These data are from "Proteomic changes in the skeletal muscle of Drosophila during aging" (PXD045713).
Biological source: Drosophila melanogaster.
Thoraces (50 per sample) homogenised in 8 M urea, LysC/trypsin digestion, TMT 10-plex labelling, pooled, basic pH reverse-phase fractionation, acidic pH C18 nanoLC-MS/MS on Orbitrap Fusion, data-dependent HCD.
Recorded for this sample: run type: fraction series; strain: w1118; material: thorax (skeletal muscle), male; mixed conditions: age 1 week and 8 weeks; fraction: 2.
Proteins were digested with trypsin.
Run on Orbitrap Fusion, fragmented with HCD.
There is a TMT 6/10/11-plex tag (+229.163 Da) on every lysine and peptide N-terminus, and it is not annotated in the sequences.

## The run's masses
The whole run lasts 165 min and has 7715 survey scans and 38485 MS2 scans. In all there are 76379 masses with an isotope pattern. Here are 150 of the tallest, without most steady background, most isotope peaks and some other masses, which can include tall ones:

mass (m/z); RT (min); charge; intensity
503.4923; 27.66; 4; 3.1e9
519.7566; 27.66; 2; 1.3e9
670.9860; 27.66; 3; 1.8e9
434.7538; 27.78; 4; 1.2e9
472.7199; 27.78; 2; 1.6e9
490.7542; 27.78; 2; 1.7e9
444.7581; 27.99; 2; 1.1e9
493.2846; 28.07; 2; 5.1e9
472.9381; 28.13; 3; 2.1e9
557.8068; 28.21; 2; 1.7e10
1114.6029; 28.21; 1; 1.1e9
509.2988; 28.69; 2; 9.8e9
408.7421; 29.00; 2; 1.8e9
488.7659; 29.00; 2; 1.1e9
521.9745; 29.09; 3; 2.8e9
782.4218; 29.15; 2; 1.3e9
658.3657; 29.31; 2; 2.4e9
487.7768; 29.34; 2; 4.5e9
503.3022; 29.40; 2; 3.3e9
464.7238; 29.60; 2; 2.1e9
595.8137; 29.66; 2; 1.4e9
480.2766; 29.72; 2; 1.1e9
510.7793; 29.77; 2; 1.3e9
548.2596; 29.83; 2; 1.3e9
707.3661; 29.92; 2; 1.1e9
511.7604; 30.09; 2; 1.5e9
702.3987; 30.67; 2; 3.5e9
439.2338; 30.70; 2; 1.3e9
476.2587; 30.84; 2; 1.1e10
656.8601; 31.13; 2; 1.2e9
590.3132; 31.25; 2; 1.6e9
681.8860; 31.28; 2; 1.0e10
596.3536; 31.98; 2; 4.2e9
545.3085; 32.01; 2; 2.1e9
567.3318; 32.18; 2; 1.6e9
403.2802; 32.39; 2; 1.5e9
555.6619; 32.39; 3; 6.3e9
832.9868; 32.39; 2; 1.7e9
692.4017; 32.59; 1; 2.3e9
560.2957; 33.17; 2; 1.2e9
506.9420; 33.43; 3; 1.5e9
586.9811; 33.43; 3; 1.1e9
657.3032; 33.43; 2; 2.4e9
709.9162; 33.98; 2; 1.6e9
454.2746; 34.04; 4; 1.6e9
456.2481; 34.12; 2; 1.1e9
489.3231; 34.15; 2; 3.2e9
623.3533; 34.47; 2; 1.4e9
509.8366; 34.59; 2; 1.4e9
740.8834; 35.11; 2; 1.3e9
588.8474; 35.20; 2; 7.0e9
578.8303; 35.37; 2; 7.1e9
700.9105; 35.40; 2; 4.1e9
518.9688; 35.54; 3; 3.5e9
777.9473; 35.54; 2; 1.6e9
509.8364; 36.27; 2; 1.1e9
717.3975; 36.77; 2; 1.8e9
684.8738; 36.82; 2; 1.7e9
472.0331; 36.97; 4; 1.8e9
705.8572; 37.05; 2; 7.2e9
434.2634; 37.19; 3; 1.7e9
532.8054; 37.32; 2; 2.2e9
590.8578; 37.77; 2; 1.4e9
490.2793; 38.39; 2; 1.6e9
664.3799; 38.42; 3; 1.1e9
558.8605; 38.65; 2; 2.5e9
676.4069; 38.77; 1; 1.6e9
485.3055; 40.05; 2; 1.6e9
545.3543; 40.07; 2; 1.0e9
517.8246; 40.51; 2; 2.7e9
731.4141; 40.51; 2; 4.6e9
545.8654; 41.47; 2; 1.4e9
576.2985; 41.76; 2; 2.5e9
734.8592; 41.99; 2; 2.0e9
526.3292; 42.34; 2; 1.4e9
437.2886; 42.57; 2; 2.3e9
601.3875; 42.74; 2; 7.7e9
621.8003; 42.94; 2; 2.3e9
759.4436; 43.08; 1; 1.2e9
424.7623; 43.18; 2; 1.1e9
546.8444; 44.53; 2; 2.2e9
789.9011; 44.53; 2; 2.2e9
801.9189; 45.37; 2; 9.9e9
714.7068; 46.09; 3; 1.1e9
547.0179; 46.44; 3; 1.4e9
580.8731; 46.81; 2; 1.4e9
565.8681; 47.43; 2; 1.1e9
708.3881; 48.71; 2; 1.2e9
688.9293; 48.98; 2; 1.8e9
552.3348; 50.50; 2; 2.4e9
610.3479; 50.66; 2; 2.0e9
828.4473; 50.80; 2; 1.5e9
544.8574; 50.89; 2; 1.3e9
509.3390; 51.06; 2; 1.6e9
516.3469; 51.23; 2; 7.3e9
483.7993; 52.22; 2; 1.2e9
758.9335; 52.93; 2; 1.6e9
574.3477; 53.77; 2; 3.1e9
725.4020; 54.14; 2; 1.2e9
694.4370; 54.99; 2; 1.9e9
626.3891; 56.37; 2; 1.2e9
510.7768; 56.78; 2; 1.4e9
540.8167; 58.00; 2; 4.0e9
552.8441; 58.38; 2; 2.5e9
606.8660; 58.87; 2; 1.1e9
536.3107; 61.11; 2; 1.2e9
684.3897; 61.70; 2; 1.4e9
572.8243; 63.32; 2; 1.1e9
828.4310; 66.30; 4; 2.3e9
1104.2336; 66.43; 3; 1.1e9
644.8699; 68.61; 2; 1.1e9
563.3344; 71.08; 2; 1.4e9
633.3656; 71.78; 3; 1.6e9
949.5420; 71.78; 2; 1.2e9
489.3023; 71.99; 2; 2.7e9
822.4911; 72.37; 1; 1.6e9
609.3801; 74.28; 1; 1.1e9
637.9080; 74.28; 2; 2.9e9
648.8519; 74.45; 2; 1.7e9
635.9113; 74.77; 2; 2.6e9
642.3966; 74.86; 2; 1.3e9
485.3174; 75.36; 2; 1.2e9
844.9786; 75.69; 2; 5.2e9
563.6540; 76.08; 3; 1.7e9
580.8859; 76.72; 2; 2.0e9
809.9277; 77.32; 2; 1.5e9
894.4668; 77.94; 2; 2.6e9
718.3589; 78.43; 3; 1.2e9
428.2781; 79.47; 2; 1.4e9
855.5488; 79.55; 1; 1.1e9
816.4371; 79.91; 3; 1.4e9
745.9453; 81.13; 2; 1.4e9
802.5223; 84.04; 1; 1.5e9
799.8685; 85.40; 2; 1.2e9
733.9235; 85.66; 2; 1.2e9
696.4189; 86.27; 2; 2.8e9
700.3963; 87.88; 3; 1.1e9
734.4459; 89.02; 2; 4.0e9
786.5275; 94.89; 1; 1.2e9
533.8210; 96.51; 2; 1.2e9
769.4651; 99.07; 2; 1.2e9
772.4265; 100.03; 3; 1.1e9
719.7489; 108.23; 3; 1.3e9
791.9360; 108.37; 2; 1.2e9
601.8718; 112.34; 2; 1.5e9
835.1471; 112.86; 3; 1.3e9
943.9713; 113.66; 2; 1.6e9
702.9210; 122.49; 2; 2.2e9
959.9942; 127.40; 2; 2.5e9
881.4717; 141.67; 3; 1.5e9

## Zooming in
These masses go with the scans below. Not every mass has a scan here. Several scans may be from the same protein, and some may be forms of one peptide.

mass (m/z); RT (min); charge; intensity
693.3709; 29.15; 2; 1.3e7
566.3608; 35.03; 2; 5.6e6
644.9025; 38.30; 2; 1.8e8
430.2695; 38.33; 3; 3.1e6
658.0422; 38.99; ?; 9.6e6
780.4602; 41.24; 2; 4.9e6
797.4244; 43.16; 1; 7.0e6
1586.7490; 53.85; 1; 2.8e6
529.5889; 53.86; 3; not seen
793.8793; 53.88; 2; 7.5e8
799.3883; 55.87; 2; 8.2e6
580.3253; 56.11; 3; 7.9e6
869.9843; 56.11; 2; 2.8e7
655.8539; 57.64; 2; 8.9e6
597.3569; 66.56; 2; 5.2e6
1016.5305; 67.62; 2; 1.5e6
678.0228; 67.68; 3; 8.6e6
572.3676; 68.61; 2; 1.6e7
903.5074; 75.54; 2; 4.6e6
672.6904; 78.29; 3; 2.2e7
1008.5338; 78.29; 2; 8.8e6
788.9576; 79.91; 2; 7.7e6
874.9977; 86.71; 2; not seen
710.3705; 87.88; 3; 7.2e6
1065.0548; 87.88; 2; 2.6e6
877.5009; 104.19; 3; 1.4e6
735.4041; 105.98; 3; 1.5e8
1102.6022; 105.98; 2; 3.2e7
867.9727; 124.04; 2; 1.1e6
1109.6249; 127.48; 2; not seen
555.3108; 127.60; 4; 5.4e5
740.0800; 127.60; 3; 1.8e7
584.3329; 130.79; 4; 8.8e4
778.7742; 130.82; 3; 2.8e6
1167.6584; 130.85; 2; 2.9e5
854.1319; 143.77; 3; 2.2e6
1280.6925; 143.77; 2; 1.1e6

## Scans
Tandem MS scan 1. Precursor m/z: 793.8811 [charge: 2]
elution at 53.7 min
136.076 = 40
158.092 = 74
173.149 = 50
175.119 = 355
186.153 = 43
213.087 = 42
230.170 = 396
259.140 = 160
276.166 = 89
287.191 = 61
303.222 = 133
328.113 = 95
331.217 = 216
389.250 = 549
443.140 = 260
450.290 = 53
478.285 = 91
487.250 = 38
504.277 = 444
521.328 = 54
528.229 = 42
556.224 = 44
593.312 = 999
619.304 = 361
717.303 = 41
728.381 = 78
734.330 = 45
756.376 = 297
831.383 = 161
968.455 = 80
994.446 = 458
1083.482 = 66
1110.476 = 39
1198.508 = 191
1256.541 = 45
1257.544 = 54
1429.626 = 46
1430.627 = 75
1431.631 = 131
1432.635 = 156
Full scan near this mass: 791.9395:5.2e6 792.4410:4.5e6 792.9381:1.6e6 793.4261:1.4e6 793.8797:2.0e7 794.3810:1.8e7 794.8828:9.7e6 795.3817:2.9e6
Candidates:
1. TFDYPDDDITR 0.99
Explained peaks:
175.119,y1
276.166,y2
389.250,y3
504.277,y4
619.304,y5
734.330,y6
831.383,y7
994.446,y8
1256.541,y10
331.217,b1
478.285,b2
593.312,b3
756.376,b4
968.455,b6
1083.482,b7
1198.508,b8
158.092,y1-NH3
259.140,y2-NH3
487.250,y4-NH3
717.303,y6-NH3
303.222,a1
450.290,a2
728.381,a4
213.087,internal-PD
328.113,internal-PDD
443.140,internal-PDDD
556.224,internal-PDDDI
136.076,immonium Y
230.170,cleaved tag
1257.544,y10 isotope

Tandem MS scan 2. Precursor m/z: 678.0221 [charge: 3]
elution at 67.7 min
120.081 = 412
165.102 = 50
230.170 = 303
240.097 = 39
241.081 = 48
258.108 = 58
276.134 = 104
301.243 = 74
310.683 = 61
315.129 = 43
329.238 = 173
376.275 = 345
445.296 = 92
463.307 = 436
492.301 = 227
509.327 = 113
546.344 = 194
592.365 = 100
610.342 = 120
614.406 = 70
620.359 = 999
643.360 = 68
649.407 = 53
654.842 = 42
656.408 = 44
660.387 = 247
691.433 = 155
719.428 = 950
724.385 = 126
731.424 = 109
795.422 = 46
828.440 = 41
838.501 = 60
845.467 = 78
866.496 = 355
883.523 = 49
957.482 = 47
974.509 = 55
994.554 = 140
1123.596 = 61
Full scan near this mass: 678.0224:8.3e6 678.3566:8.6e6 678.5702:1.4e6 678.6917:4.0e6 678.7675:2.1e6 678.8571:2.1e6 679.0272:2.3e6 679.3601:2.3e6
Candidates:
1. VYQVFQENANM(+15.99)SK 0.99
Explained peaks:
376.275,y1
463.307,y2
610.342,y3
724.385,y4
795.422,y5
329.238,b1
492.301,b2
620.359,b3
719.428,b4
866.496,b5
994.554,b6
1123.596,b7
445.296,y2-H2O
546.344,y3-CH4SO
660.387,y4-CH4SO
731.424,y5-CH4SO
845.467,y6-CH4SO
974.509,y7-CH4SO
301.243,a1
592.365,a3
691.433,a4
838.501,a5
240.097,internal-QE-H2O
258.108,internal-QE
276.134,internal-FQ
315.129,internal-ENA
120.081,immonium F
230.170,cleaved tag

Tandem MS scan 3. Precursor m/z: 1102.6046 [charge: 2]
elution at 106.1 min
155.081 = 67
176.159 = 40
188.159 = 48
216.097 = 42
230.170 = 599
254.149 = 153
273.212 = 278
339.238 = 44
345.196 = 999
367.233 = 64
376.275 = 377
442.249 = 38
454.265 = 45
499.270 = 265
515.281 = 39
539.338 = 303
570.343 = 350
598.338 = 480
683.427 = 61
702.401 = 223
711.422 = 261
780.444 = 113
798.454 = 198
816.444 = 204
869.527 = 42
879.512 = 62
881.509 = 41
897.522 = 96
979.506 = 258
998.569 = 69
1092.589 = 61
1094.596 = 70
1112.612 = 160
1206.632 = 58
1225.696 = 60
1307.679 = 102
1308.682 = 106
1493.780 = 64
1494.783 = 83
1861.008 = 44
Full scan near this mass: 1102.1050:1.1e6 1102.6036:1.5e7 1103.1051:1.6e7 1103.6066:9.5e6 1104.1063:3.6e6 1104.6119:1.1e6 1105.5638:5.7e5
Candidates:
1. DPGVISVTNIYNYYK 0.99
Explained peaks:
376.275,y1
539.338,y2
702.401,y3
816.444,y4
979.506,y5
1092.589,y6
1206.632,y7
1307.679,y8
1493.780,y10
345.196,b1
442.249,b2
499.270,b3
598.338,b4
711.422,b5
798.454,b6
897.522,b7
998.569,b8
1112.612,b9
1225.696,b10
780.444,b6-H2O
879.512,b7-H2O
1094.596,b9-H2O
570.343,a4
683.427,a5
869.527,a7
155.081,internal-PG
216.097,internal-TN
254.149,internal-PGV
367.233,internal-PGVI
454.265,internal-PGVIS
230.170,cleaved tag
1308.682,y8 isotope
1494.783,y10 isotope

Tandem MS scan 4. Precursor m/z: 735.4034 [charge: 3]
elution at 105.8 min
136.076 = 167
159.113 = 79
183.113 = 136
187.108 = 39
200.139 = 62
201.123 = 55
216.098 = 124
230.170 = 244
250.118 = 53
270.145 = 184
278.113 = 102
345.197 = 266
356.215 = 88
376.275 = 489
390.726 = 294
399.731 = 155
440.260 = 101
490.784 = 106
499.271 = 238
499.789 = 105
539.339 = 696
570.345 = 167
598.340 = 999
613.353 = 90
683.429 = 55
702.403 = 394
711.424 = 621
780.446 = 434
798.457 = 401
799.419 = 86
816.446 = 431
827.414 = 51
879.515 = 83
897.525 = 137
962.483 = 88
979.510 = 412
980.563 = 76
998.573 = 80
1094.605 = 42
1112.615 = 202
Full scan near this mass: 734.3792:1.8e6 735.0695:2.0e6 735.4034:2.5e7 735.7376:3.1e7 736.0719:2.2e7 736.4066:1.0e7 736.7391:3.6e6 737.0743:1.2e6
Same neutral mass as scan 3, in a different charge state and at about the same time. Shared peaks include scan 3's b7, b8, b9, y1, y2, y3, y4 and y5.
Candidates:
1. DPGVISVTNIYNYYK 0.99
Explained peaks:
376.275,y1
539.339,y2
702.403,y3
816.446,y4
979.510,y5
345.197,b1
499.271,b3
598.340,b4
711.424,b5
798.457,b6
897.525,b7
998.573,b8
1112.615,b9
799.419,y4-NH3
962.483,y5-NH3
780.446,b6-H2O
879.515,b7-H2O
980.563,b8-H2O
1094.605,b9-H2O
570.345,a4
683.429,a5
159.113,internal-SV-CO
183.113,internal-IS-H2O
187.108,internal-SV
201.123,internal-IS
216.098,internal-TN
250.118,internal-YN-CO
278.113,internal-YN
136.076,immonium Y
230.170,cleaved tag

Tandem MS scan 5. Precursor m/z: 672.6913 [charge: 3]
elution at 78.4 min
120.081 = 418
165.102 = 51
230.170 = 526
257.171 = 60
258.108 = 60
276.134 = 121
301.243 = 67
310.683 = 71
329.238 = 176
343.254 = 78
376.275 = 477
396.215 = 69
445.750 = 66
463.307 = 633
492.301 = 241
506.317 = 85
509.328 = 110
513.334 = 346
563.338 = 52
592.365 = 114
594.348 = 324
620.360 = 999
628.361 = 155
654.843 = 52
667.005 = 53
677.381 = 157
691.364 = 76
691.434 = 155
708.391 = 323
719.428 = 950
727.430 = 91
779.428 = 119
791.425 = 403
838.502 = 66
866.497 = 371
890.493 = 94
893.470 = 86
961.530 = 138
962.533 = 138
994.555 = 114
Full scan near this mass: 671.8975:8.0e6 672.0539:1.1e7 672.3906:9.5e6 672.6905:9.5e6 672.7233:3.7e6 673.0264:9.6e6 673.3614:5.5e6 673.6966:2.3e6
Relative to scan 2, the neutral mass is about 15.99 Da lighter. The peaks in common include that scan's b1, b2, b3, b4, b5, b6, y1 and y2. Shifted by that mass: scan 2's y3 to 594.348, y4 to 708.391, y5 to 779.428.
Candidates:
1. VYQVFQENANMSK 0.99
Explained peaks:
376.275,y1
463.307,y2
594.348,y3
708.391,y4
779.428,y5
893.470,y6
329.238,b1
492.301,b2
620.360,b3
719.428,b4
866.497,b5
994.555,b6
691.364,y4-NH3
301.243,a1
592.365,a3
691.434,a4
838.502,a5
258.108,internal-QE
276.134,internal-FQ
120.081,immonium F
230.170,cleaved tag
Likely also present: LYGNNVAVNLVDHK (3+, m/z 672.05): b2 506.317, y2 513.334, b3 563.338, y3 628.361, b4 677.381, y4 727.430, b5 791.425, b6 890.493, b7 961.530

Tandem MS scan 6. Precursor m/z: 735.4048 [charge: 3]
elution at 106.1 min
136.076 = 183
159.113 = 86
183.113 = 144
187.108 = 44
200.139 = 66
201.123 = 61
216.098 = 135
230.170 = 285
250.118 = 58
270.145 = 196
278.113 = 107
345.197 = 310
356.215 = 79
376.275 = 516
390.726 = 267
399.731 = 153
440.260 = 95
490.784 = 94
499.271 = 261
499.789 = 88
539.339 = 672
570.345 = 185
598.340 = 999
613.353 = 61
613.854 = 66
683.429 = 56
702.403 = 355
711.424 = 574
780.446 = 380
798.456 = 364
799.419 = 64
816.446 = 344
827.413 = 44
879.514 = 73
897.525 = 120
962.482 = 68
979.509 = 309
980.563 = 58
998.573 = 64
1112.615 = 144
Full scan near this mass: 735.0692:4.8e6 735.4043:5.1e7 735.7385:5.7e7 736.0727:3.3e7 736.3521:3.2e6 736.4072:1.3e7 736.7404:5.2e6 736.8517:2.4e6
Same neutral mass as scan 3, at another charge and at about the same time. The peaks in common include that scan's b7, b8, b9, y1, y2, y3, y4 and y5.
Candidates:
1. DPGVISVTNIYNYYK 0.99
Explained peaks:
376.275,y1
539.339,y2
702.403,y3
816.446,y4
979.509,y5
345.197,b1
499.271,b3
598.340,b4
711.424,b5
798.456,b6
897.525,b7
998.573,b8
1112.615,b9
799.419,y4-NH3
962.482,y5-NH3
780.446,b6-H2O
879.514,b7-H2O
980.563,b8-H2O
570.345,a4
683.429,a5
159.113,internal-SV-CO
183.113,internal-IS-H2O
187.108,internal-SV
201.123,internal-IS
216.098,internal-TN
250.118,internal-YN-CO
278.113,internal-YN
136.076,immonium Y
230.170,cleaved tag

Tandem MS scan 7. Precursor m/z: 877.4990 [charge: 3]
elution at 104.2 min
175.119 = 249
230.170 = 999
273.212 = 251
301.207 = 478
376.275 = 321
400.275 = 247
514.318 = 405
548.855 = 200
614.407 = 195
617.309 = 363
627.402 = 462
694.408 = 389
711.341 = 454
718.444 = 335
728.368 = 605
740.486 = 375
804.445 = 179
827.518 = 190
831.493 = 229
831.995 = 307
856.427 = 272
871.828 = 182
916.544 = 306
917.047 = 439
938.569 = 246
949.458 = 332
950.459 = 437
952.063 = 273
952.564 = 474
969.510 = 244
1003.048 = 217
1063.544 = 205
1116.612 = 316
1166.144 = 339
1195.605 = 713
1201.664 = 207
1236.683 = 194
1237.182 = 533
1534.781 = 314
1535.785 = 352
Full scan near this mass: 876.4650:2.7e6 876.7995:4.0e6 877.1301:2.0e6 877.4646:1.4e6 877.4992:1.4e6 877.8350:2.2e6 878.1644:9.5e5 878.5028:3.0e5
Candidates:
1. AVNIISIRPLEPELGAPPGTGSGR 0.99
Explained peaks:
175.119,y1
728.368,y8
856.427,y10
969.510,y11
1195.605,y13
1534.781,y16
301.207,b1
400.275,b2
514.318,b3
627.402,b4
740.486,b5
827.518,b6
548.855,b8^2
718.444,b11^2
831.493,b13^2
916.544,b15^2
952.063,b16^2
711.341,y8-NH3
273.212,a1
871.828,precursor-NH3^3
230.170,cleaved tag
831.995,b13^2 isotope
917.047,b15^2 isotope
952.564,b16^2 isotope
1535.785,y16 isotope

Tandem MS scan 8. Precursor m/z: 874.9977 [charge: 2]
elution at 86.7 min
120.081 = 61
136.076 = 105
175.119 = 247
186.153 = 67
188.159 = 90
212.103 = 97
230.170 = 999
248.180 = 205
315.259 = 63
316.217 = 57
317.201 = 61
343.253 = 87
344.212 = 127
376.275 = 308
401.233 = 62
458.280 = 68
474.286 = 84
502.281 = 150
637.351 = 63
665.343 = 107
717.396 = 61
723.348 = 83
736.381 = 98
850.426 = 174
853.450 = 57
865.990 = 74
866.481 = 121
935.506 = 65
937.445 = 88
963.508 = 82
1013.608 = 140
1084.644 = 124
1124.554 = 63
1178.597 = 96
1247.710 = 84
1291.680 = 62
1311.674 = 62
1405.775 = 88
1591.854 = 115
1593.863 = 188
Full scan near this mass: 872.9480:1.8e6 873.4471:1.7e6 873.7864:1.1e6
Candidates:
1. NGTYAGGITGGLIGLR 0.99
Explained peaks:
175.119,y1
1013.608,y11
1084.644,y12
1247.710,y13
1405.775,y15
344.212,b1
401.233,b2
502.281,b3
665.343,b4
736.381,b5
850.426,b7
963.508,b8
1178.597,b11
1291.680,b12
316.217,a1
474.286,a3
637.351,a4
935.506,a8
865.990,precursor-H2O^2
866.481,precursor-NH3^2
136.076,immonium Y
230.170,cleaved tag

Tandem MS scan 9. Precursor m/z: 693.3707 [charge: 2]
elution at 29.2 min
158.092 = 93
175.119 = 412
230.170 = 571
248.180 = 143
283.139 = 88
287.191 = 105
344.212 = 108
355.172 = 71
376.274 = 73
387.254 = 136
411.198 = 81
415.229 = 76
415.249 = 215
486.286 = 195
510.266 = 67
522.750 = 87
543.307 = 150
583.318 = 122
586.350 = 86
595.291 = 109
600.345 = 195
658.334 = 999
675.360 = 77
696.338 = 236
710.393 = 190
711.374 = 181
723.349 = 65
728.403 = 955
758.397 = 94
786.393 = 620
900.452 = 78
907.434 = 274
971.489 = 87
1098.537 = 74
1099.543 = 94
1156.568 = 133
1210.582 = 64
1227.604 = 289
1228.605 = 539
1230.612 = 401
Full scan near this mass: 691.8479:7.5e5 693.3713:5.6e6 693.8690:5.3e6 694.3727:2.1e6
Candidates:
1. GGAAGDQPASGLR 0.99
Explained peaks:
175.119,y1
600.345,y6
728.403,y7
900.452,y9
971.489,y10
1099.543,y12
287.191,b1
344.212,b2
415.249,b3
486.286,b4
543.307,b5
658.334,b6
786.393,b7
1098.537,b11
158.092,y1-NH3
415.229,y4-NH3
583.318,y6-NH3
710.393,y7-H2O
711.374,y7-NH3
387.254,a3
758.397,a7
230.170,cleaved tag

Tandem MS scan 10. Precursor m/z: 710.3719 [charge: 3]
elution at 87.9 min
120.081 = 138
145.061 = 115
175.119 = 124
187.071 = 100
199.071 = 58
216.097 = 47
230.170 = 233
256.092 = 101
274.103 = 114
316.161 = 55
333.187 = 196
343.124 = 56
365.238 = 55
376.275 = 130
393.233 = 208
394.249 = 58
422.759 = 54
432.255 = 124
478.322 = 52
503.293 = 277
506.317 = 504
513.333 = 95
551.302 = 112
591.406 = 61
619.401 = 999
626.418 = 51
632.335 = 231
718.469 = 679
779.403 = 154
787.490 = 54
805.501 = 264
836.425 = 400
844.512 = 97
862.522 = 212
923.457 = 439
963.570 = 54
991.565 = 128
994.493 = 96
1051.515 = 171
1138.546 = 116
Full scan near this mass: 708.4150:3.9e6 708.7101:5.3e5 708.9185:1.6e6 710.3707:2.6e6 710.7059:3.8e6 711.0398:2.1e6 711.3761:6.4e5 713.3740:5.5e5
Candidates:
1. YLLVSGESGASGFEAVGTR 0.99
Explained peaks:
175.119,y1
333.187,y3
432.255,y4
503.293,y5
632.335,y6
779.403,y7
836.425,y8
923.457,y9
994.493,y10
1051.515,y11
1138.546,y12
393.233,b1
506.317,b2
619.401,b3
718.469,b4
805.501,b5
862.522,b6
991.565,b7
316.161,y3-NH3
787.490,b5-H2O
844.512,b6-H2O
365.238,a1
478.322,a2
591.406,a3
963.570,a7
145.061,internal-SG
187.071,internal-GE
216.097,internal-SGA
256.092,internal-SGE-H2O
274.103,internal-SGE
120.081,immonium F
230.170,cleaved tag

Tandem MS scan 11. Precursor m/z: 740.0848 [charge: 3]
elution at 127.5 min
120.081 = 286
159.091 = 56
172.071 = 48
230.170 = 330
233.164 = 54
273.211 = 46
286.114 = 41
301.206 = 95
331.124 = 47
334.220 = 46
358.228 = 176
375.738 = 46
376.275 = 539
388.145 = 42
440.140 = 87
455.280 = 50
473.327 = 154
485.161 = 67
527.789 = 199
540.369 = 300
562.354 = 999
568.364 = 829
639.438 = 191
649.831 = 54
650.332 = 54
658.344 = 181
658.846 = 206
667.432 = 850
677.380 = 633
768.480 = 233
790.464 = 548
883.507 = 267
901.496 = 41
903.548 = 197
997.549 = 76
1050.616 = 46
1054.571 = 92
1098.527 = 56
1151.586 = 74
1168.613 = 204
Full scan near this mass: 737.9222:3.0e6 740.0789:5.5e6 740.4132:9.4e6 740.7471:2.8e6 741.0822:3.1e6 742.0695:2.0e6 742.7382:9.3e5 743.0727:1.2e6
Candidates:
1. AGPIVTDNGNFLLDWK 0.90
Explained peaks:
376.275,y1
562.354,y2
677.380,y3
790.464,y4
903.548,y5
1050.616,y6
301.206,b1
358.228,b2
455.280,b3
568.364,b4
667.432,b5
768.480,b6
883.507,b7
997.549,b8
1054.571,b9
1168.613,b10
1151.586,b10-NH3
273.211,a1
540.369,a4
639.438,a5
172.071,internal-NG
286.114,internal-NGN
331.124,internal-TDN
388.145,internal-TDNG
120.081,immonium F
159.091,immonium W
230.170,cleaved tag

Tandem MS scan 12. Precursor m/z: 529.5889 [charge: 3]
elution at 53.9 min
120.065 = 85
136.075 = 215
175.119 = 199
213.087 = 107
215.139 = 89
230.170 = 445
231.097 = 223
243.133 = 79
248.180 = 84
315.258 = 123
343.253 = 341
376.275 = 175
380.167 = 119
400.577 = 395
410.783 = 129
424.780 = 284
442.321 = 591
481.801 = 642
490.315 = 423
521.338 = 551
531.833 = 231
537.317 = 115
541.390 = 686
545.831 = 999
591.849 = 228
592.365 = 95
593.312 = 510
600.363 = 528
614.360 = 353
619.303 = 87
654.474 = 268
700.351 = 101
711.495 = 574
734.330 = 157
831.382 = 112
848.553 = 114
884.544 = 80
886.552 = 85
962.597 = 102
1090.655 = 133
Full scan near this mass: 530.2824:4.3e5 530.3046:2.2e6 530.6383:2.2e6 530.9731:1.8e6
The same neutral mass as scan 1, in a different charge state and at about the same time. The peaks in common include that scan's b3, y1, y5, y6 and y7.
Candidates:
1. TFDYPDDDITR 0.90
Explained peaks:
175.119,y1
619.303,y5
734.330,y6
831.382,y7
593.312,b3
136.075,immonium Y
230.170,cleaved tag

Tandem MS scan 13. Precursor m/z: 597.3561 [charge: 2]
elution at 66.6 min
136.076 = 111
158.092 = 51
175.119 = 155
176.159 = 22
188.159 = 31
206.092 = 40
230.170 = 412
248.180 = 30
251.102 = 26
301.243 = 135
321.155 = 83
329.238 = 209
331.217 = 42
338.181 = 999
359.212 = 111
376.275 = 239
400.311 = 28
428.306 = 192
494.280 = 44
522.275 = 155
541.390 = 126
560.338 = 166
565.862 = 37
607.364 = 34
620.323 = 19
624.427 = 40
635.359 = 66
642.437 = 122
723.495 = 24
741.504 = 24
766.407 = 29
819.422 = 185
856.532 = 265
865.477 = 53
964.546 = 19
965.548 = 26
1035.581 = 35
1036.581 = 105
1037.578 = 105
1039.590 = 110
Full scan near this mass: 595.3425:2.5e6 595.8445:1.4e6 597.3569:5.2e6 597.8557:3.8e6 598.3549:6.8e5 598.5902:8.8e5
Candidates:
1. VVLTVDYR 0.99
Explained peaks:
175.119,y1
338.181,y2
766.407,y6
865.477,y7
329.238,b1
428.306,b2
541.390,b3
642.437,b4
741.504,b5
856.532,b6
158.092,y1-NH3
321.155,y2-NH3
624.427,b4-H2O
723.495,b5-H2O
301.243,a1
400.311,a2
136.076,immonium Y
230.170,cleaved tag

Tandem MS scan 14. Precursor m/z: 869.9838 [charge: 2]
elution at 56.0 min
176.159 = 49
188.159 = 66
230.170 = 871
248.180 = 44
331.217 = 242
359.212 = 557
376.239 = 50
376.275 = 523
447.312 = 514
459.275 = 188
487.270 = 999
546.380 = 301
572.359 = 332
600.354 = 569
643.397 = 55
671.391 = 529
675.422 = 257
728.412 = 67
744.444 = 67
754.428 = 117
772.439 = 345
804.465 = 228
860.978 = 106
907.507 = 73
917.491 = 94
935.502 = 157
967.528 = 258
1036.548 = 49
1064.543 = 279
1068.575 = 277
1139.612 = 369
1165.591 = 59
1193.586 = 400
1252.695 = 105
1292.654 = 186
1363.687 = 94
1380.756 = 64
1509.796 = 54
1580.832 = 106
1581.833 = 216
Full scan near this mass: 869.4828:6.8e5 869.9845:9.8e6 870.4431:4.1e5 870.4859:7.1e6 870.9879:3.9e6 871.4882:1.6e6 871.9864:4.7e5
Candidates:
1. EQIATYEEVAK 0.99
Explained peaks:
376.275,y1
447.312,y2
546.380,y3
675.422,y4
804.465,y5
967.528,y6
1068.575,y7
1139.612,y8
1252.695,y9
1380.756,y10
359.212,b1
487.270,b2
600.354,b3
671.391,b4
772.439,b5
935.502,b6
1064.543,b7
1193.586,b8
1292.654,b9
1363.687,b10
754.428,b5-H2O
917.491,b6-H2O
331.217,a1
459.275,a2
572.359,a3
643.397,a4
744.444,a5
907.507,a6
1036.548,a7
1165.591,a8
860.978,precursor-H2O^2
230.170,cleaved tag

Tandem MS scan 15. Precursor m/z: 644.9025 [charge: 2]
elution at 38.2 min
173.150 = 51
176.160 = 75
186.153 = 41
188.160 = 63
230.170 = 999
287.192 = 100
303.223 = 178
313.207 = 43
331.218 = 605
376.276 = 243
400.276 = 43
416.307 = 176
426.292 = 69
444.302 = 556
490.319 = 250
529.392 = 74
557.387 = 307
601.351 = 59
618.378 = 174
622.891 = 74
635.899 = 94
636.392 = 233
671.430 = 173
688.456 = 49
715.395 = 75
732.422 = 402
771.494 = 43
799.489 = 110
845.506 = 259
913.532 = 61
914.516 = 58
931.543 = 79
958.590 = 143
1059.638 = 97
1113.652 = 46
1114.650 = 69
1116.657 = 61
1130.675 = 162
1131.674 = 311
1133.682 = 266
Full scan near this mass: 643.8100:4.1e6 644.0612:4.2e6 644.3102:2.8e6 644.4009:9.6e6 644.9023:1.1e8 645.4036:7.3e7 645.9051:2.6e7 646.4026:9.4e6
Candidates:
1. TIINQNK 0.99
Explained peaks:
376.276,y1
490.319,y2
618.378,y3
732.422,y4
845.506,y5
958.590,y6
331.218,b1
444.302,b2
557.387,b3
671.430,b4
799.489,b5
913.532,b6
601.351,y3-NH3
715.395,y4-NH3
426.292,b2-H2O
303.223,a1
416.307,a2
529.392,a3
771.494,a5
635.899,precursor-H2O^2
636.392,precursor-NH3^2
230.170,cleaved tag

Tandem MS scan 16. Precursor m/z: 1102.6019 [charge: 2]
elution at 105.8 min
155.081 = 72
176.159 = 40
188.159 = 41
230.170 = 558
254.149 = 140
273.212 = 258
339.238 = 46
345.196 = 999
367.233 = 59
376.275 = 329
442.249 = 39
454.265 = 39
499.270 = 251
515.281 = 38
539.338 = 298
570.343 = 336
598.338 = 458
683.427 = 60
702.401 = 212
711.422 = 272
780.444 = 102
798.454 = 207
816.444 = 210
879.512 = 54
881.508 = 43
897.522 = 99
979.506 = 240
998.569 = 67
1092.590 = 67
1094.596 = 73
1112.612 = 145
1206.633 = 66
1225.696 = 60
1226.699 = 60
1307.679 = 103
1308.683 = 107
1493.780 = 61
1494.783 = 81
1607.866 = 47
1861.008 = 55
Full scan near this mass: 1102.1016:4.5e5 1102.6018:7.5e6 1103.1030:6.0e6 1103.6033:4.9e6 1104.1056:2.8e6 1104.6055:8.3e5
Same neutral mass as scan 4, in a different charge state and at about the same time. The peaks in common include that scan's b7, b8, b9, y1, y2, y3, y4 and y5.
Candidates:
1. DPGVISVTNIYNYYK 0.99
Explained peaks:
376.275,y1
539.338,y2
702.401,y3
816.444,y4
979.506,y5
1092.590,y6
1206.633,y7
1307.679,y8
1493.780,y10
345.196,b1
442.249,b2
499.270,b3
598.338,b4
711.422,b5
798.454,b6
897.522,b7
998.569,b8
1112.612,b9
1225.696,b10
780.444,b6-H2O
879.512,b7-H2O
1094.596,b9-H2O
570.343,a4
683.427,a5
155.081,internal-PG
254.149,internal-PGV
367.233,internal-PGVI
454.265,internal-PGVIS
230.170,cleaved tag
1226.699,b10 isotope
1308.683,y8 isotope
1494.783,y10 isotope

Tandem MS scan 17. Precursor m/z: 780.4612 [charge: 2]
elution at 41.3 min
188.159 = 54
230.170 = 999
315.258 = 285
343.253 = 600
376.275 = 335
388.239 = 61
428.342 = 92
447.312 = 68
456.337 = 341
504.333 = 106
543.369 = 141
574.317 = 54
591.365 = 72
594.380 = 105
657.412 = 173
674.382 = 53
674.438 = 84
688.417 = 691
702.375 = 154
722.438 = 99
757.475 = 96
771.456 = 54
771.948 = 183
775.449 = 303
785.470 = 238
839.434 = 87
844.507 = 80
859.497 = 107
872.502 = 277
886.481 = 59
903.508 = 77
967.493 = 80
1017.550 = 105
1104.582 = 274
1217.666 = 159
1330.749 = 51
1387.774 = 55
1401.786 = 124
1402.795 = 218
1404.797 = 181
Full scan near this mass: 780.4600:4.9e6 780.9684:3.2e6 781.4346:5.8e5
Candidates:
1. LISNQSPSQK 0.99
Explained peaks:
376.275,y1
504.333,y2
591.365,y3
688.417,y4
775.449,y5
903.508,y6
1017.550,y7
1104.582,y8
1217.666,y9
343.253,b1
456.337,b2
543.369,b3
657.412,b4
785.470,b5
872.502,b6
886.481,y6-NH3
315.258,a1
428.342,a2
757.475,a5
844.507,a6
771.456,precursor-H2O^2
771.948,precursor-NH3^2
230.170,cleaved tag

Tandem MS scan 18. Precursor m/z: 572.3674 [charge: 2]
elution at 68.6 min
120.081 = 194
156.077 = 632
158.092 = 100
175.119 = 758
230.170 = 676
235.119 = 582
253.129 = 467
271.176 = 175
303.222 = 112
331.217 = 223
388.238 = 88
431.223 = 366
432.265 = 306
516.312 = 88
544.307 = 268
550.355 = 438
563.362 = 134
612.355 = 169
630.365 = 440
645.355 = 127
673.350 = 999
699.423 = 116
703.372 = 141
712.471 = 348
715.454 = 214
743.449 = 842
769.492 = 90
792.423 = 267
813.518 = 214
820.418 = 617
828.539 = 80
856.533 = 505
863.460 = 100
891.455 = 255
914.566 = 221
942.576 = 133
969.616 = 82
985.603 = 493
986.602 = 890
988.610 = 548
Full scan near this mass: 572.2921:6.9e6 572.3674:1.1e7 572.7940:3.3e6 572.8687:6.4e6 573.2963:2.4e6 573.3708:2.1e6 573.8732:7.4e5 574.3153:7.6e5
Candidates:
1. TTPTLLLR 0.99
Explained peaks:
175.119,y1
712.471,y6
813.518,y7
331.217,b1
432.265,b2
630.365,b4
743.449,b5
856.533,b6
969.616,b7
158.092,y1-NH3
271.176,y2-NH3
612.355,b4-H2O
303.222,a1
715.454,a5
828.539,a6
563.362,precursor-H2O^2
230.170,cleaved tag

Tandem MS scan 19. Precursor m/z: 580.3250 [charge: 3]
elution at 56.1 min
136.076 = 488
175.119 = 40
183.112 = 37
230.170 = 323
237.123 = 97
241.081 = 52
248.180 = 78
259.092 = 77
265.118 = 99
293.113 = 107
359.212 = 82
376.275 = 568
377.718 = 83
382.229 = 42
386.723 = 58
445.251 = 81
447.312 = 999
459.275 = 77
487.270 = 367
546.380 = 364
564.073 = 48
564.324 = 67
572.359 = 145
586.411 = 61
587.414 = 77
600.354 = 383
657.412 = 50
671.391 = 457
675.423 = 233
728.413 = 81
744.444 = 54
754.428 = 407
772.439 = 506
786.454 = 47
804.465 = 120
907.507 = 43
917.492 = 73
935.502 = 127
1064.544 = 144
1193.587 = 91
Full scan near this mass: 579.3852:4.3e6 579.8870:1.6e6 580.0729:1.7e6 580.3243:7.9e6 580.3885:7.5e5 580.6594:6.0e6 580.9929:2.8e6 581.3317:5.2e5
Same neutral mass as scan 14, in a different charge state and at about the same time. The peaks in common include that scan's b6, b7, b8, y1, y2, y3, y4 and y5.
Candidates:
1. EQIATYEEVAK 0.99
Explained peaks:
376.275,y1
447.312,y2
546.380,y3
675.423,y4
804.465,y5
359.212,b1
487.270,b2
600.354,b3
671.391,b4
772.439,b5
935.502,b6
1064.544,b7
1193.587,b8
657.412,y4-H2O
786.454,y5-H2O
754.428,b5-H2O
917.492,b6-H2O
459.275,a2
572.359,a3
744.444,a5
907.507,a6
237.123,internal-TY-CO
241.081,internal-EE-H2O
259.092,internal-EE
265.118,internal-TY
293.113,internal-YE
136.076,immonium Y
230.170,cleaved tag

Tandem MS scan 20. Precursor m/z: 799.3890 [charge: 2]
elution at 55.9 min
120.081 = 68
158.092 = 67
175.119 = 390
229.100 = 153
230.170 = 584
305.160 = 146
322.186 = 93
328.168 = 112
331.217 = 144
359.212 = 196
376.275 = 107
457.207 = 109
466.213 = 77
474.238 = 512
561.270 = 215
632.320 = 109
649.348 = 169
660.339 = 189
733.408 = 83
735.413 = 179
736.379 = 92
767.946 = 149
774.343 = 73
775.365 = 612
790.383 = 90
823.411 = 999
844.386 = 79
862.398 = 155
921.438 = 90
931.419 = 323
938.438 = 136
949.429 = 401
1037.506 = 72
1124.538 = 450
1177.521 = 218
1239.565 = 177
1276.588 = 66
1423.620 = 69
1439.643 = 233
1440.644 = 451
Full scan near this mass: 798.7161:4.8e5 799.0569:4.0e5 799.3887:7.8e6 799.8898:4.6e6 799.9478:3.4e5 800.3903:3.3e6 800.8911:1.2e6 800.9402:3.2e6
Candidates:
1. EDSVDSSPMVFR 0.99
Explained peaks:
175.119,y1
322.186,y2
649.348,y5
736.379,y6
823.411,y7
938.438,y8
1037.506,y9
1124.538,y10
1239.565,y11
359.212,b1
474.238,b2
561.270,b3
660.339,b4
775.365,b5
862.398,b6
949.429,b7
1177.521,b9
1276.588,b10
158.092,y1-NH3
305.160,y2-NH3
632.320,y5-NH3
844.386,b6-H2O
931.419,b7-H2O
331.217,a1
921.438,a7
790.383,precursor-H2O^2
229.100,internal-PM
328.168,internal-PMV
120.081,immonium F
230.170,cleaved tag

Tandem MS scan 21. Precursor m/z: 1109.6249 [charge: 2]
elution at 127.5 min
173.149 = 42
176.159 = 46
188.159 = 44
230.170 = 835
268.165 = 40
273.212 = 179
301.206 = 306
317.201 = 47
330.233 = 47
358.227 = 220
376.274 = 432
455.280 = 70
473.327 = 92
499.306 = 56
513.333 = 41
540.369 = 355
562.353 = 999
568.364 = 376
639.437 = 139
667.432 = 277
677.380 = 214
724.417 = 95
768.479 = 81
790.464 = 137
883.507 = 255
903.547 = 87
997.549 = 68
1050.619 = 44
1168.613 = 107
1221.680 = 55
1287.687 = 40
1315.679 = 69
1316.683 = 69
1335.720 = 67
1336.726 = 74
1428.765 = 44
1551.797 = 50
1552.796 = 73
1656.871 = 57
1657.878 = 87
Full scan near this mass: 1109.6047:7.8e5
Same neutral mass as scan 11, at another charge and at about the same time. The peaks in common include scan 11's b8, b10, y1, y2, y3, y4, y5 and y6.
Candidates:
1. AGPIVTDNGNFLLDWK 0.90
Explained peaks:
376.274,y1
562.353,y2
677.380,y3
790.464,y4
903.547,y5
1050.619,y6
1221.680,y8
1335.720,y9
1551.797,y11
301.206,b1
358.227,b2
455.280,b3
568.364,b4
667.432,b5
768.479,b6
883.507,b7
997.549,b8
1168.613,b10
1315.679,b11
1428.765,b12
1656.871,b14
273.212,a1
330.233,a2
540.369,a4
639.437,a5
1287.687,a11
268.165,internal-GPI
230.170,cleaved tag
1316.683,b11 isotope
1336.726,y9 isotope
1552.796,y11 isotope
1657.878,b14 isotope

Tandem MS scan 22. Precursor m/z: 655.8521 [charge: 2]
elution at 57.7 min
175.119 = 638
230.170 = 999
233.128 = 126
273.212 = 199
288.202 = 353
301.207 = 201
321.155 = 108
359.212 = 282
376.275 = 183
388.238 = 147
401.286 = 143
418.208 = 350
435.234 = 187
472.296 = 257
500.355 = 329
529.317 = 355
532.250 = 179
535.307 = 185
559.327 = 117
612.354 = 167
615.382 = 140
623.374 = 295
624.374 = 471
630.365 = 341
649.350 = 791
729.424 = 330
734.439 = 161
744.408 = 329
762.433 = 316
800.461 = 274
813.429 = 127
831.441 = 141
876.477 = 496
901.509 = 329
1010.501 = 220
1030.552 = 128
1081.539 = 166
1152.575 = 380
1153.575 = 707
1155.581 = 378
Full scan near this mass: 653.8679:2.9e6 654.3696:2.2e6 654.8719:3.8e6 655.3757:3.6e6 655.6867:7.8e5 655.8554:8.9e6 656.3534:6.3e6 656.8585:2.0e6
Candidates:
1. ASFNINPYR 0.90
Explained peaks:
175.119,y1
435.234,y3
1010.501,y8
301.207,b1
388.238,b2
535.307,b3
649.350,b4
762.433,b5
876.477,b6
321.155,y2-NH3
418.208,y3-NH3
532.250,y4-NH3
273.212,a1
734.439,a5
230.170,cleaved tag

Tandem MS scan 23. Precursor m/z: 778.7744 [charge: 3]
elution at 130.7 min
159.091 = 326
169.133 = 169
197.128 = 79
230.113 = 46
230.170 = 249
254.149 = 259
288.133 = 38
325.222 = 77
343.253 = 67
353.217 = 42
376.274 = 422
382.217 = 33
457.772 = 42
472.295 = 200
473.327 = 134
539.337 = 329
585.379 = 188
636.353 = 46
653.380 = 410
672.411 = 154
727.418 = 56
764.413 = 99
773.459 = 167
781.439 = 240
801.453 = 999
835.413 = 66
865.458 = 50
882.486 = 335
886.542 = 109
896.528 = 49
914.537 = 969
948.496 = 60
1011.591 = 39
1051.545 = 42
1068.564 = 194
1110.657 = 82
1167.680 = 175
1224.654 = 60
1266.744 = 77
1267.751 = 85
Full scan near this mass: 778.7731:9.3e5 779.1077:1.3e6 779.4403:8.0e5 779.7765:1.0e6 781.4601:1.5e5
Candidates:
1. LEISELPVGVWTQNYK 0.99
Explained peaks:
376.274,y1
539.337,y2
653.380,y3
781.439,y4
882.486,y5
1068.564,y6
1224.654,y8
343.253,b1
472.295,b2
585.379,b3
672.411,b4
801.453,b5
914.537,b6
1011.591,b7
1110.657,b8
1167.680,b9
1266.744,b10
636.353,y3-NH3
764.413,y4-NH3
865.458,y5-NH3
1051.545,y6-NH3
896.528,b6-H2O
773.459,a5
886.542,a6
169.133,internal-PV-CO
197.128,internal-PV
230.113,internal-TQ
254.149,internal-PVG
288.133,internal-WT
353.217,internal-PVGV
159.091,immonium W
230.170,cleaved tag
1267.751,b10 isotope

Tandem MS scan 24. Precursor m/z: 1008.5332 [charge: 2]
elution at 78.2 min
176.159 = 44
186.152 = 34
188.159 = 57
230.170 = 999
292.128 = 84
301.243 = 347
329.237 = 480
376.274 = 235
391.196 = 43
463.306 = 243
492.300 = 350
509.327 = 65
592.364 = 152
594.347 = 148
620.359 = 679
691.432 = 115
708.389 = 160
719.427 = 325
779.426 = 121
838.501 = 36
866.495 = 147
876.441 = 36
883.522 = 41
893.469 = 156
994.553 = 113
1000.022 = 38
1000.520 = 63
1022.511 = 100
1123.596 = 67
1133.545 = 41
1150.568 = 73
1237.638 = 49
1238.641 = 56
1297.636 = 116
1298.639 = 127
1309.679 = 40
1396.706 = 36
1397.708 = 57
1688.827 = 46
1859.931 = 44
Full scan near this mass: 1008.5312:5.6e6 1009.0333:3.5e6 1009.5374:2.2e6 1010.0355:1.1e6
The same neutral mass as scan 5, in a different charge state and at about the same time. Recurring here: that scan's b5, b6, y1, y2, y3, y4, y5 and y6.
Candidates:
1. VYQVFQENANMSK 0.99
Explained peaks:
376.274,y1
463.306,y2
594.347,y3
708.389,y4
779.426,y5
893.469,y6
1022.511,y7
1150.568,y8
1297.636,y9
1396.706,y10
329.237,b1
492.300,b2
620.359,b3
719.427,b4
866.495,b5
994.553,b6
1123.596,b7
1237.638,b8
876.441,y6-NH3
1133.545,y8-NH3
301.243,a1
592.364,a3
691.432,a4
838.501,a5
1000.022,precursor-NH3^2
292.128,internal-YQ
391.196,internal-YQV
230.170,cleaved tag
1000.520,precursor-NH3^2 isotope
1238.641,b8 isotope
1298.639,y9 isotope
1397.708,y10 isotope

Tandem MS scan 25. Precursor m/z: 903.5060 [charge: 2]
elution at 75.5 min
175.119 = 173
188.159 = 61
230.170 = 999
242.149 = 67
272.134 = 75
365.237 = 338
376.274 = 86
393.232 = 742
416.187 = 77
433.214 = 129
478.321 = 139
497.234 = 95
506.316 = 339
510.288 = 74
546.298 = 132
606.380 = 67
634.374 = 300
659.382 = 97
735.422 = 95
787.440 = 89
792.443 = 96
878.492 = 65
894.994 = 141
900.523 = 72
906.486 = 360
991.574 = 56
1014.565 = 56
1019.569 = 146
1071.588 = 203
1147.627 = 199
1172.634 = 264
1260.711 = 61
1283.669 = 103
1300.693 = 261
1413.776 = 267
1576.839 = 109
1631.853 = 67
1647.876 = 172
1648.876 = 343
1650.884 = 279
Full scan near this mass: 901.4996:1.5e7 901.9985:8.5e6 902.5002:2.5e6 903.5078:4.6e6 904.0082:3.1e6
Candidates:
1. YIQTGNIQILSGNR 0.99
Explained peaks:
175.119,y1
433.214,y4
546.298,y5
659.382,y6
787.440,y7
900.523,y8
1014.565,y9
1071.588,y10
1172.634,y11
1300.693,y12
1413.776,y13
393.232,b1
506.316,b2
634.374,b3
735.422,b4
792.443,b5
906.486,b6
1019.569,b7
1147.627,b8
1260.711,b9
272.134,y2-NH3
416.187,y4-NH3
1283.669,y12-NH3
365.237,a1
478.321,a2
606.380,a3
878.492,a6
991.574,a7
894.994,precursor-NH3^2
242.149,internal-IQ
230.170,cleaved tag

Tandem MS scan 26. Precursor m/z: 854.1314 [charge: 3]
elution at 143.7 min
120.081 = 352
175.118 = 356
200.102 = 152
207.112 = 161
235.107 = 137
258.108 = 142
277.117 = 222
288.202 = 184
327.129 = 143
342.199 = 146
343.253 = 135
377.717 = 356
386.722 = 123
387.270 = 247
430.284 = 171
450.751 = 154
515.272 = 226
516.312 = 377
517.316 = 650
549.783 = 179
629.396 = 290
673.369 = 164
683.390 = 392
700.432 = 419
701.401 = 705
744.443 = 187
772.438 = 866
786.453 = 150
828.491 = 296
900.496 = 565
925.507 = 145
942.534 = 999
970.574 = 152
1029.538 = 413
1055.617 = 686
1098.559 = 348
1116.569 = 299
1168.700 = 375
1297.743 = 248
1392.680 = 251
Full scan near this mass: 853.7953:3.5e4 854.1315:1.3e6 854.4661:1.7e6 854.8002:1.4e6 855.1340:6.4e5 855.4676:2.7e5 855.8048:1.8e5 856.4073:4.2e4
Candidates:
1. LSSPSAQESFELLNQAIEVLR 0.99
Explained peaks:
175.118,y1
288.202,y2
387.270,y3
516.312,y4
629.396,y5
700.432,y6
828.491,y7
942.534,y8
1055.617,y9
1168.700,y10
1297.743,y11
343.253,b1
430.284,b2
517.316,b3
701.401,b5
772.438,b6
900.496,b7
1029.538,b8
1116.569,b9
1392.680,b11
925.507,y8-NH3
683.390,b5-H2O
1098.559,b9-H2O
744.443,a6
200.102,internal-AQ
207.112,internal-SF-CO
235.107,internal-SF
258.108,internal-QE
277.117,internal-FE
342.199,internal-IEV
120.081,immonium F

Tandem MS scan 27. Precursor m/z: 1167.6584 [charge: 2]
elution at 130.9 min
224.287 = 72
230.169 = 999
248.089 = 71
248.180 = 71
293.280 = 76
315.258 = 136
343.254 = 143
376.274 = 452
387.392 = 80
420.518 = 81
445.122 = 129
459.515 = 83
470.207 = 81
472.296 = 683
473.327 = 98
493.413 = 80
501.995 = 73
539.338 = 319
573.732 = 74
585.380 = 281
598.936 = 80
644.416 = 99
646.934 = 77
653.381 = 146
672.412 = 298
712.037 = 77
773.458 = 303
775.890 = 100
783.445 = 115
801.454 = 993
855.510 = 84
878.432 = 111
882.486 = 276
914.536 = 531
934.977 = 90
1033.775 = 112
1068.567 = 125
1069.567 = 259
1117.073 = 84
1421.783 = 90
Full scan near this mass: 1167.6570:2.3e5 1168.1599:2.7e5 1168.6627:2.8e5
Same neutral mass as scan 23, in a different charge state and at about the same time. Recurring here: scan 23's b4, b5, b6, y1, y2, y3, y5 and y6.
Candidates:
1. LEISELPVGVWTQNYK 0.99
Explained peaks:
376.274,y1
539.338,y2
653.381,y3
882.486,y5
1068.567,y6
343.254,b1
472.296,b2
585.380,b3
672.412,b4
801.454,b5
914.536,b6
783.445,b5-H2O
315.258,a1
644.416,a4
773.458,a5
230.169,cleaved tag

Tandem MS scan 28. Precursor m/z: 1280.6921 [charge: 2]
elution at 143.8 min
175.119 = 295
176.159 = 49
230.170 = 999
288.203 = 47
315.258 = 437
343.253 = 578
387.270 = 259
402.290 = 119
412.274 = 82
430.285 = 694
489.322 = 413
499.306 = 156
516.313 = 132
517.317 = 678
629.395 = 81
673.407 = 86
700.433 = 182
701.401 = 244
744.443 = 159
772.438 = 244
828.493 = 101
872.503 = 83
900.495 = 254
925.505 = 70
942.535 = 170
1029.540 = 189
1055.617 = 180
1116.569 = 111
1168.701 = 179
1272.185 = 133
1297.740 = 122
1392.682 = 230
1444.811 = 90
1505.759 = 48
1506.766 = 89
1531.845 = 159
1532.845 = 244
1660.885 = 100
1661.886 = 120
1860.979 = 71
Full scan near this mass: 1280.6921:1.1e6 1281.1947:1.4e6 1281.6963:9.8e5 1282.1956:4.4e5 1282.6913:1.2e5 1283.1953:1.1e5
The same neutral mass as scan 26, at another charge and at about the same time. Recurring here: scan 26's y4, y5, y6, y7, y8, y9, y10 and y11.
Candidates:
1. LSSPSAQESFELLNQAIEVLR 0.99
Explained peaks:
175.119,y1
288.203,y2
387.270,y3
516.313,y4
629.395,y5
700.433,y6
828.493,y7
942.535,y8
1055.617,y9
1168.701,y10
1297.740,y11
1444.811,y12
1531.845,y13
1660.885,y14
343.253,b1
430.285,b2
517.317,b3
701.401,b5
772.438,b6
900.495,b7
1029.540,b8
1116.569,b9
1392.682,b11
1505.759,b12
925.505,y8-NH3
412.274,b2-H2O
499.306,b3-H2O
315.258,a1
402.290,a2
489.322,a3
673.407,a5
744.443,a6
872.503,a7
1272.185,precursor-NH3^2
230.170,cleaved tag
1532.845,y13 isotope
1661.886,y14 isotope

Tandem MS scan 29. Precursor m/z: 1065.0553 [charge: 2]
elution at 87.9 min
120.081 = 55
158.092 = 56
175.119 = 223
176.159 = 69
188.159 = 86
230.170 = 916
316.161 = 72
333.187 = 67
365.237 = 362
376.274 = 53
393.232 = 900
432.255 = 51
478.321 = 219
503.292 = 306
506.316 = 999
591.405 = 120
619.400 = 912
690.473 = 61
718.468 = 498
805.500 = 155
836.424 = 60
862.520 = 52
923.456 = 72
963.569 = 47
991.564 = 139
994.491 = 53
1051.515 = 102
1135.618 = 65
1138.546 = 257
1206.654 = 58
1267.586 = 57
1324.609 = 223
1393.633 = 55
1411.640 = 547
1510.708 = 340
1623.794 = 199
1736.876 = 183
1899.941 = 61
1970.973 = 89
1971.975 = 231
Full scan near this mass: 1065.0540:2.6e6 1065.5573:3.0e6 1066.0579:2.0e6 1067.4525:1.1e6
The same neutral mass as scan 10, in a different charge state and at about the same time. Shared peaks include that scan's y3, y4, y5, y8, y9, y10, y11 and y12.
Candidates:
1. YLLVSGESGASGFEAVGTR 0.99
Explained peaks:
175.119,y1
333.187,y3
432.255,y4
503.292,y5
836.424,y8
923.456,y9
994.491,y10
1051.515,y11
1138.546,y12
1267.586,y13
1324.609,y14
1411.640,y15
1510.708,y16
1623.794,y17
1736.876,y18
393.232,b1
506.316,b2
619.400,b3
718.468,b4
805.500,b5
862.520,b6
991.564,b7
1135.618,b9
1206.654,b10
158.092,y1-NH3
316.161,y3-NH3
1393.633,y15-H2O
365.237,a1
478.321,a2
591.405,a3
690.473,a4
963.569,a7
120.081,immonium F
230.170,cleaved tag

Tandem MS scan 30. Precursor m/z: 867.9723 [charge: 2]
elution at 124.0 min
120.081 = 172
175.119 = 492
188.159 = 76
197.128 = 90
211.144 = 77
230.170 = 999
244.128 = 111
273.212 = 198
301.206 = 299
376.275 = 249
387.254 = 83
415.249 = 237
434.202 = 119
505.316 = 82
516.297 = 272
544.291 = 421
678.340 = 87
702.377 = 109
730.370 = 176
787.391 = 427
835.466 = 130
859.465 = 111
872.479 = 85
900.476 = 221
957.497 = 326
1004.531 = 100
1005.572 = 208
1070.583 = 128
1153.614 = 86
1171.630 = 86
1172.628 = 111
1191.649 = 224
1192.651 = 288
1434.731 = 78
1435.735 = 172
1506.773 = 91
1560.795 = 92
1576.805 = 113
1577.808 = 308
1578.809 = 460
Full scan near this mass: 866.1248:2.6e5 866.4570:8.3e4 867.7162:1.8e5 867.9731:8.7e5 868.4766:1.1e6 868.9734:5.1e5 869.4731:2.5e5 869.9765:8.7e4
Candidates:
1. ANEWGLGLTLFER 0.99
Explained peaks:
175.119,y1
835.466,y7
1005.572,y9
1191.649,y10
1434.731,y12
301.206,b1
415.249,b2
544.291,b3
730.370,b4
787.391,b5
900.476,b6
957.497,b7
1070.583,b8
1171.630,b9
434.202,y3-NH3
1153.614,b9-H2O
273.212,a1
387.254,a2
516.297,a3
702.377,a4
872.479,a6
859.465,precursor-NH3^2
120.081,immonium F
230.170,cleaved tag
1172.628,b9 isotope
1192.651,y10 isotope

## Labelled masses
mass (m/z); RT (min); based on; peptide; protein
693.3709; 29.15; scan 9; GGAAGDQPASGLR; Uncharacterized protein, isoform B (A1Z9K0)
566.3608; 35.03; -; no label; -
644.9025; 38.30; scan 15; TIINQNK; AIF
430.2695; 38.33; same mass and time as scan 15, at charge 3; TIINQNK; AIF
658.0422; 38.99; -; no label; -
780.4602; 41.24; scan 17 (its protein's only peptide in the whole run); LISNQSPSQK; LD24355p (Q9W1C8) (rests on one peptide)
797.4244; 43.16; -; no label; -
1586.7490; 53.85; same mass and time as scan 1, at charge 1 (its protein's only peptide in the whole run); TFDYPDDDITR; Obp44a (rests on one peptide)
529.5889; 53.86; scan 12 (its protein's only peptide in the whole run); TFDYPDDDITR; Obp44a (rests on one peptide)
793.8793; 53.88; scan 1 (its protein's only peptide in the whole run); TFDYPDDDITR; Obp44a (rests on one peptide)
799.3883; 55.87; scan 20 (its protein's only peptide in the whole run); EDSVDSSPMVFR; ens (rests on one peptide)
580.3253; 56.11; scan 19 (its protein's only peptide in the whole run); EQIATYEEVAK; metro (rests on one peptide)
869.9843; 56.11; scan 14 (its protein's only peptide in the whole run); EQIATYEEVAK; metro (rests on one peptide)
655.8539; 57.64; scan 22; ASFNINPYR; Uncharacterized protein, isoform B (A1Z9K0)
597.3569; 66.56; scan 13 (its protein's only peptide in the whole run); VVLTVDYR; HSP20 (rests on one peptide)
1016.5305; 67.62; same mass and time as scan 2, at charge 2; VYQVFQENANM(+15.99)SK; AIF
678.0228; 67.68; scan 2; VYQVFQENANM(+15.99)SK; AIF
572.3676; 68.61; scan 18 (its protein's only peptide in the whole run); TTPTLLLR; Alr (rests on one peptide)
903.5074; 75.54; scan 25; YIQTGNIQILSGNR; Top2
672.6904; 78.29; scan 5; VYQVFQENANMSK; AIF
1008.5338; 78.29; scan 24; VYQVFQENANMSK; AIF
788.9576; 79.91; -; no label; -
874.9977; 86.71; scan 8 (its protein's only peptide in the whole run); NGTYAGGITGGLIGLR; Tim22 (rests on one peptide)
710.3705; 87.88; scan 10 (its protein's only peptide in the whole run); YLLVSGESGASGFEAVGTR; CG2909 (rests on one peptide)
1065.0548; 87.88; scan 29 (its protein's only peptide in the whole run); YLLVSGESGASGFEAVGTR; CG2909 (rests on one peptide)
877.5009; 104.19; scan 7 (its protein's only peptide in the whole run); AVNIISIRPLEPELGAPPGTGSGR; anon-35F/36A (rests on one peptide)
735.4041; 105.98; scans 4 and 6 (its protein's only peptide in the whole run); DPGVISVTNIYNYYK; Taldo (rests on one peptide)
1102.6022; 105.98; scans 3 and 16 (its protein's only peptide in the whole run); DPGVISVTNIYNYYK; Taldo (rests on one peptide)
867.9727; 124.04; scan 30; ANEWGLGLTLFER; Uncharacterized protein, isoform B (A1Z9K0)
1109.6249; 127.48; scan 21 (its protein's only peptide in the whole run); AGPIVTDNGNFLLDWK; ribose-5-phosphate isomerase (A9UNB7) (rests on one peptide)
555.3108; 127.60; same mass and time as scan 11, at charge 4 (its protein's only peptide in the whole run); AGPIVTDNGNFLLDWK; ribose-5-phosphate isomerase (A9UNB7) (rests on one peptide)
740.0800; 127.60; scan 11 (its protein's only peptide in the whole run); AGPIVTDNGNFLLDWK; ribose-5-phosphate isomerase (A9UNB7) (rests on one peptide)
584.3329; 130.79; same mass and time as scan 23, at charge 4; LEISELPVGVWTQNYK; Top2
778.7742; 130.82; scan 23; LEISELPVGVWTQNYK; Top2
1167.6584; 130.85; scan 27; LEISELPVGVWTQNYK; Top2
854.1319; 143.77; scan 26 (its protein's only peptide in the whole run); LSSPSAQESFELLNQAIEVLR; mbo (rests on one peptide)
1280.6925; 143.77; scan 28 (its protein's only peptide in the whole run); LSSPSAQESFELLNQAIEVLR; mbo (rests on one peptide)

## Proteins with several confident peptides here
- Scans 2, 5, 15 and 24: 2 peptides of Putative apoptosis-inducing factor 1, mitochondrial (AIF, Q9VQ79). These scans cover residues 456-468 and 717-723 of its 739 residues.
- Scans 9, 22 and 30: 3 peptides of Uncharacterized protein, isoform B (EP(2)2054, A1Z9K0). These scans cover residues 351-359, 807-819 and 1064-1076 of its 1333 residues.
- Scans 23, 25 and 27: 2 peptides of DNA topoisomerase 2 (Top2, P15348). These scans cover residues 887-916 of its 1447 residues.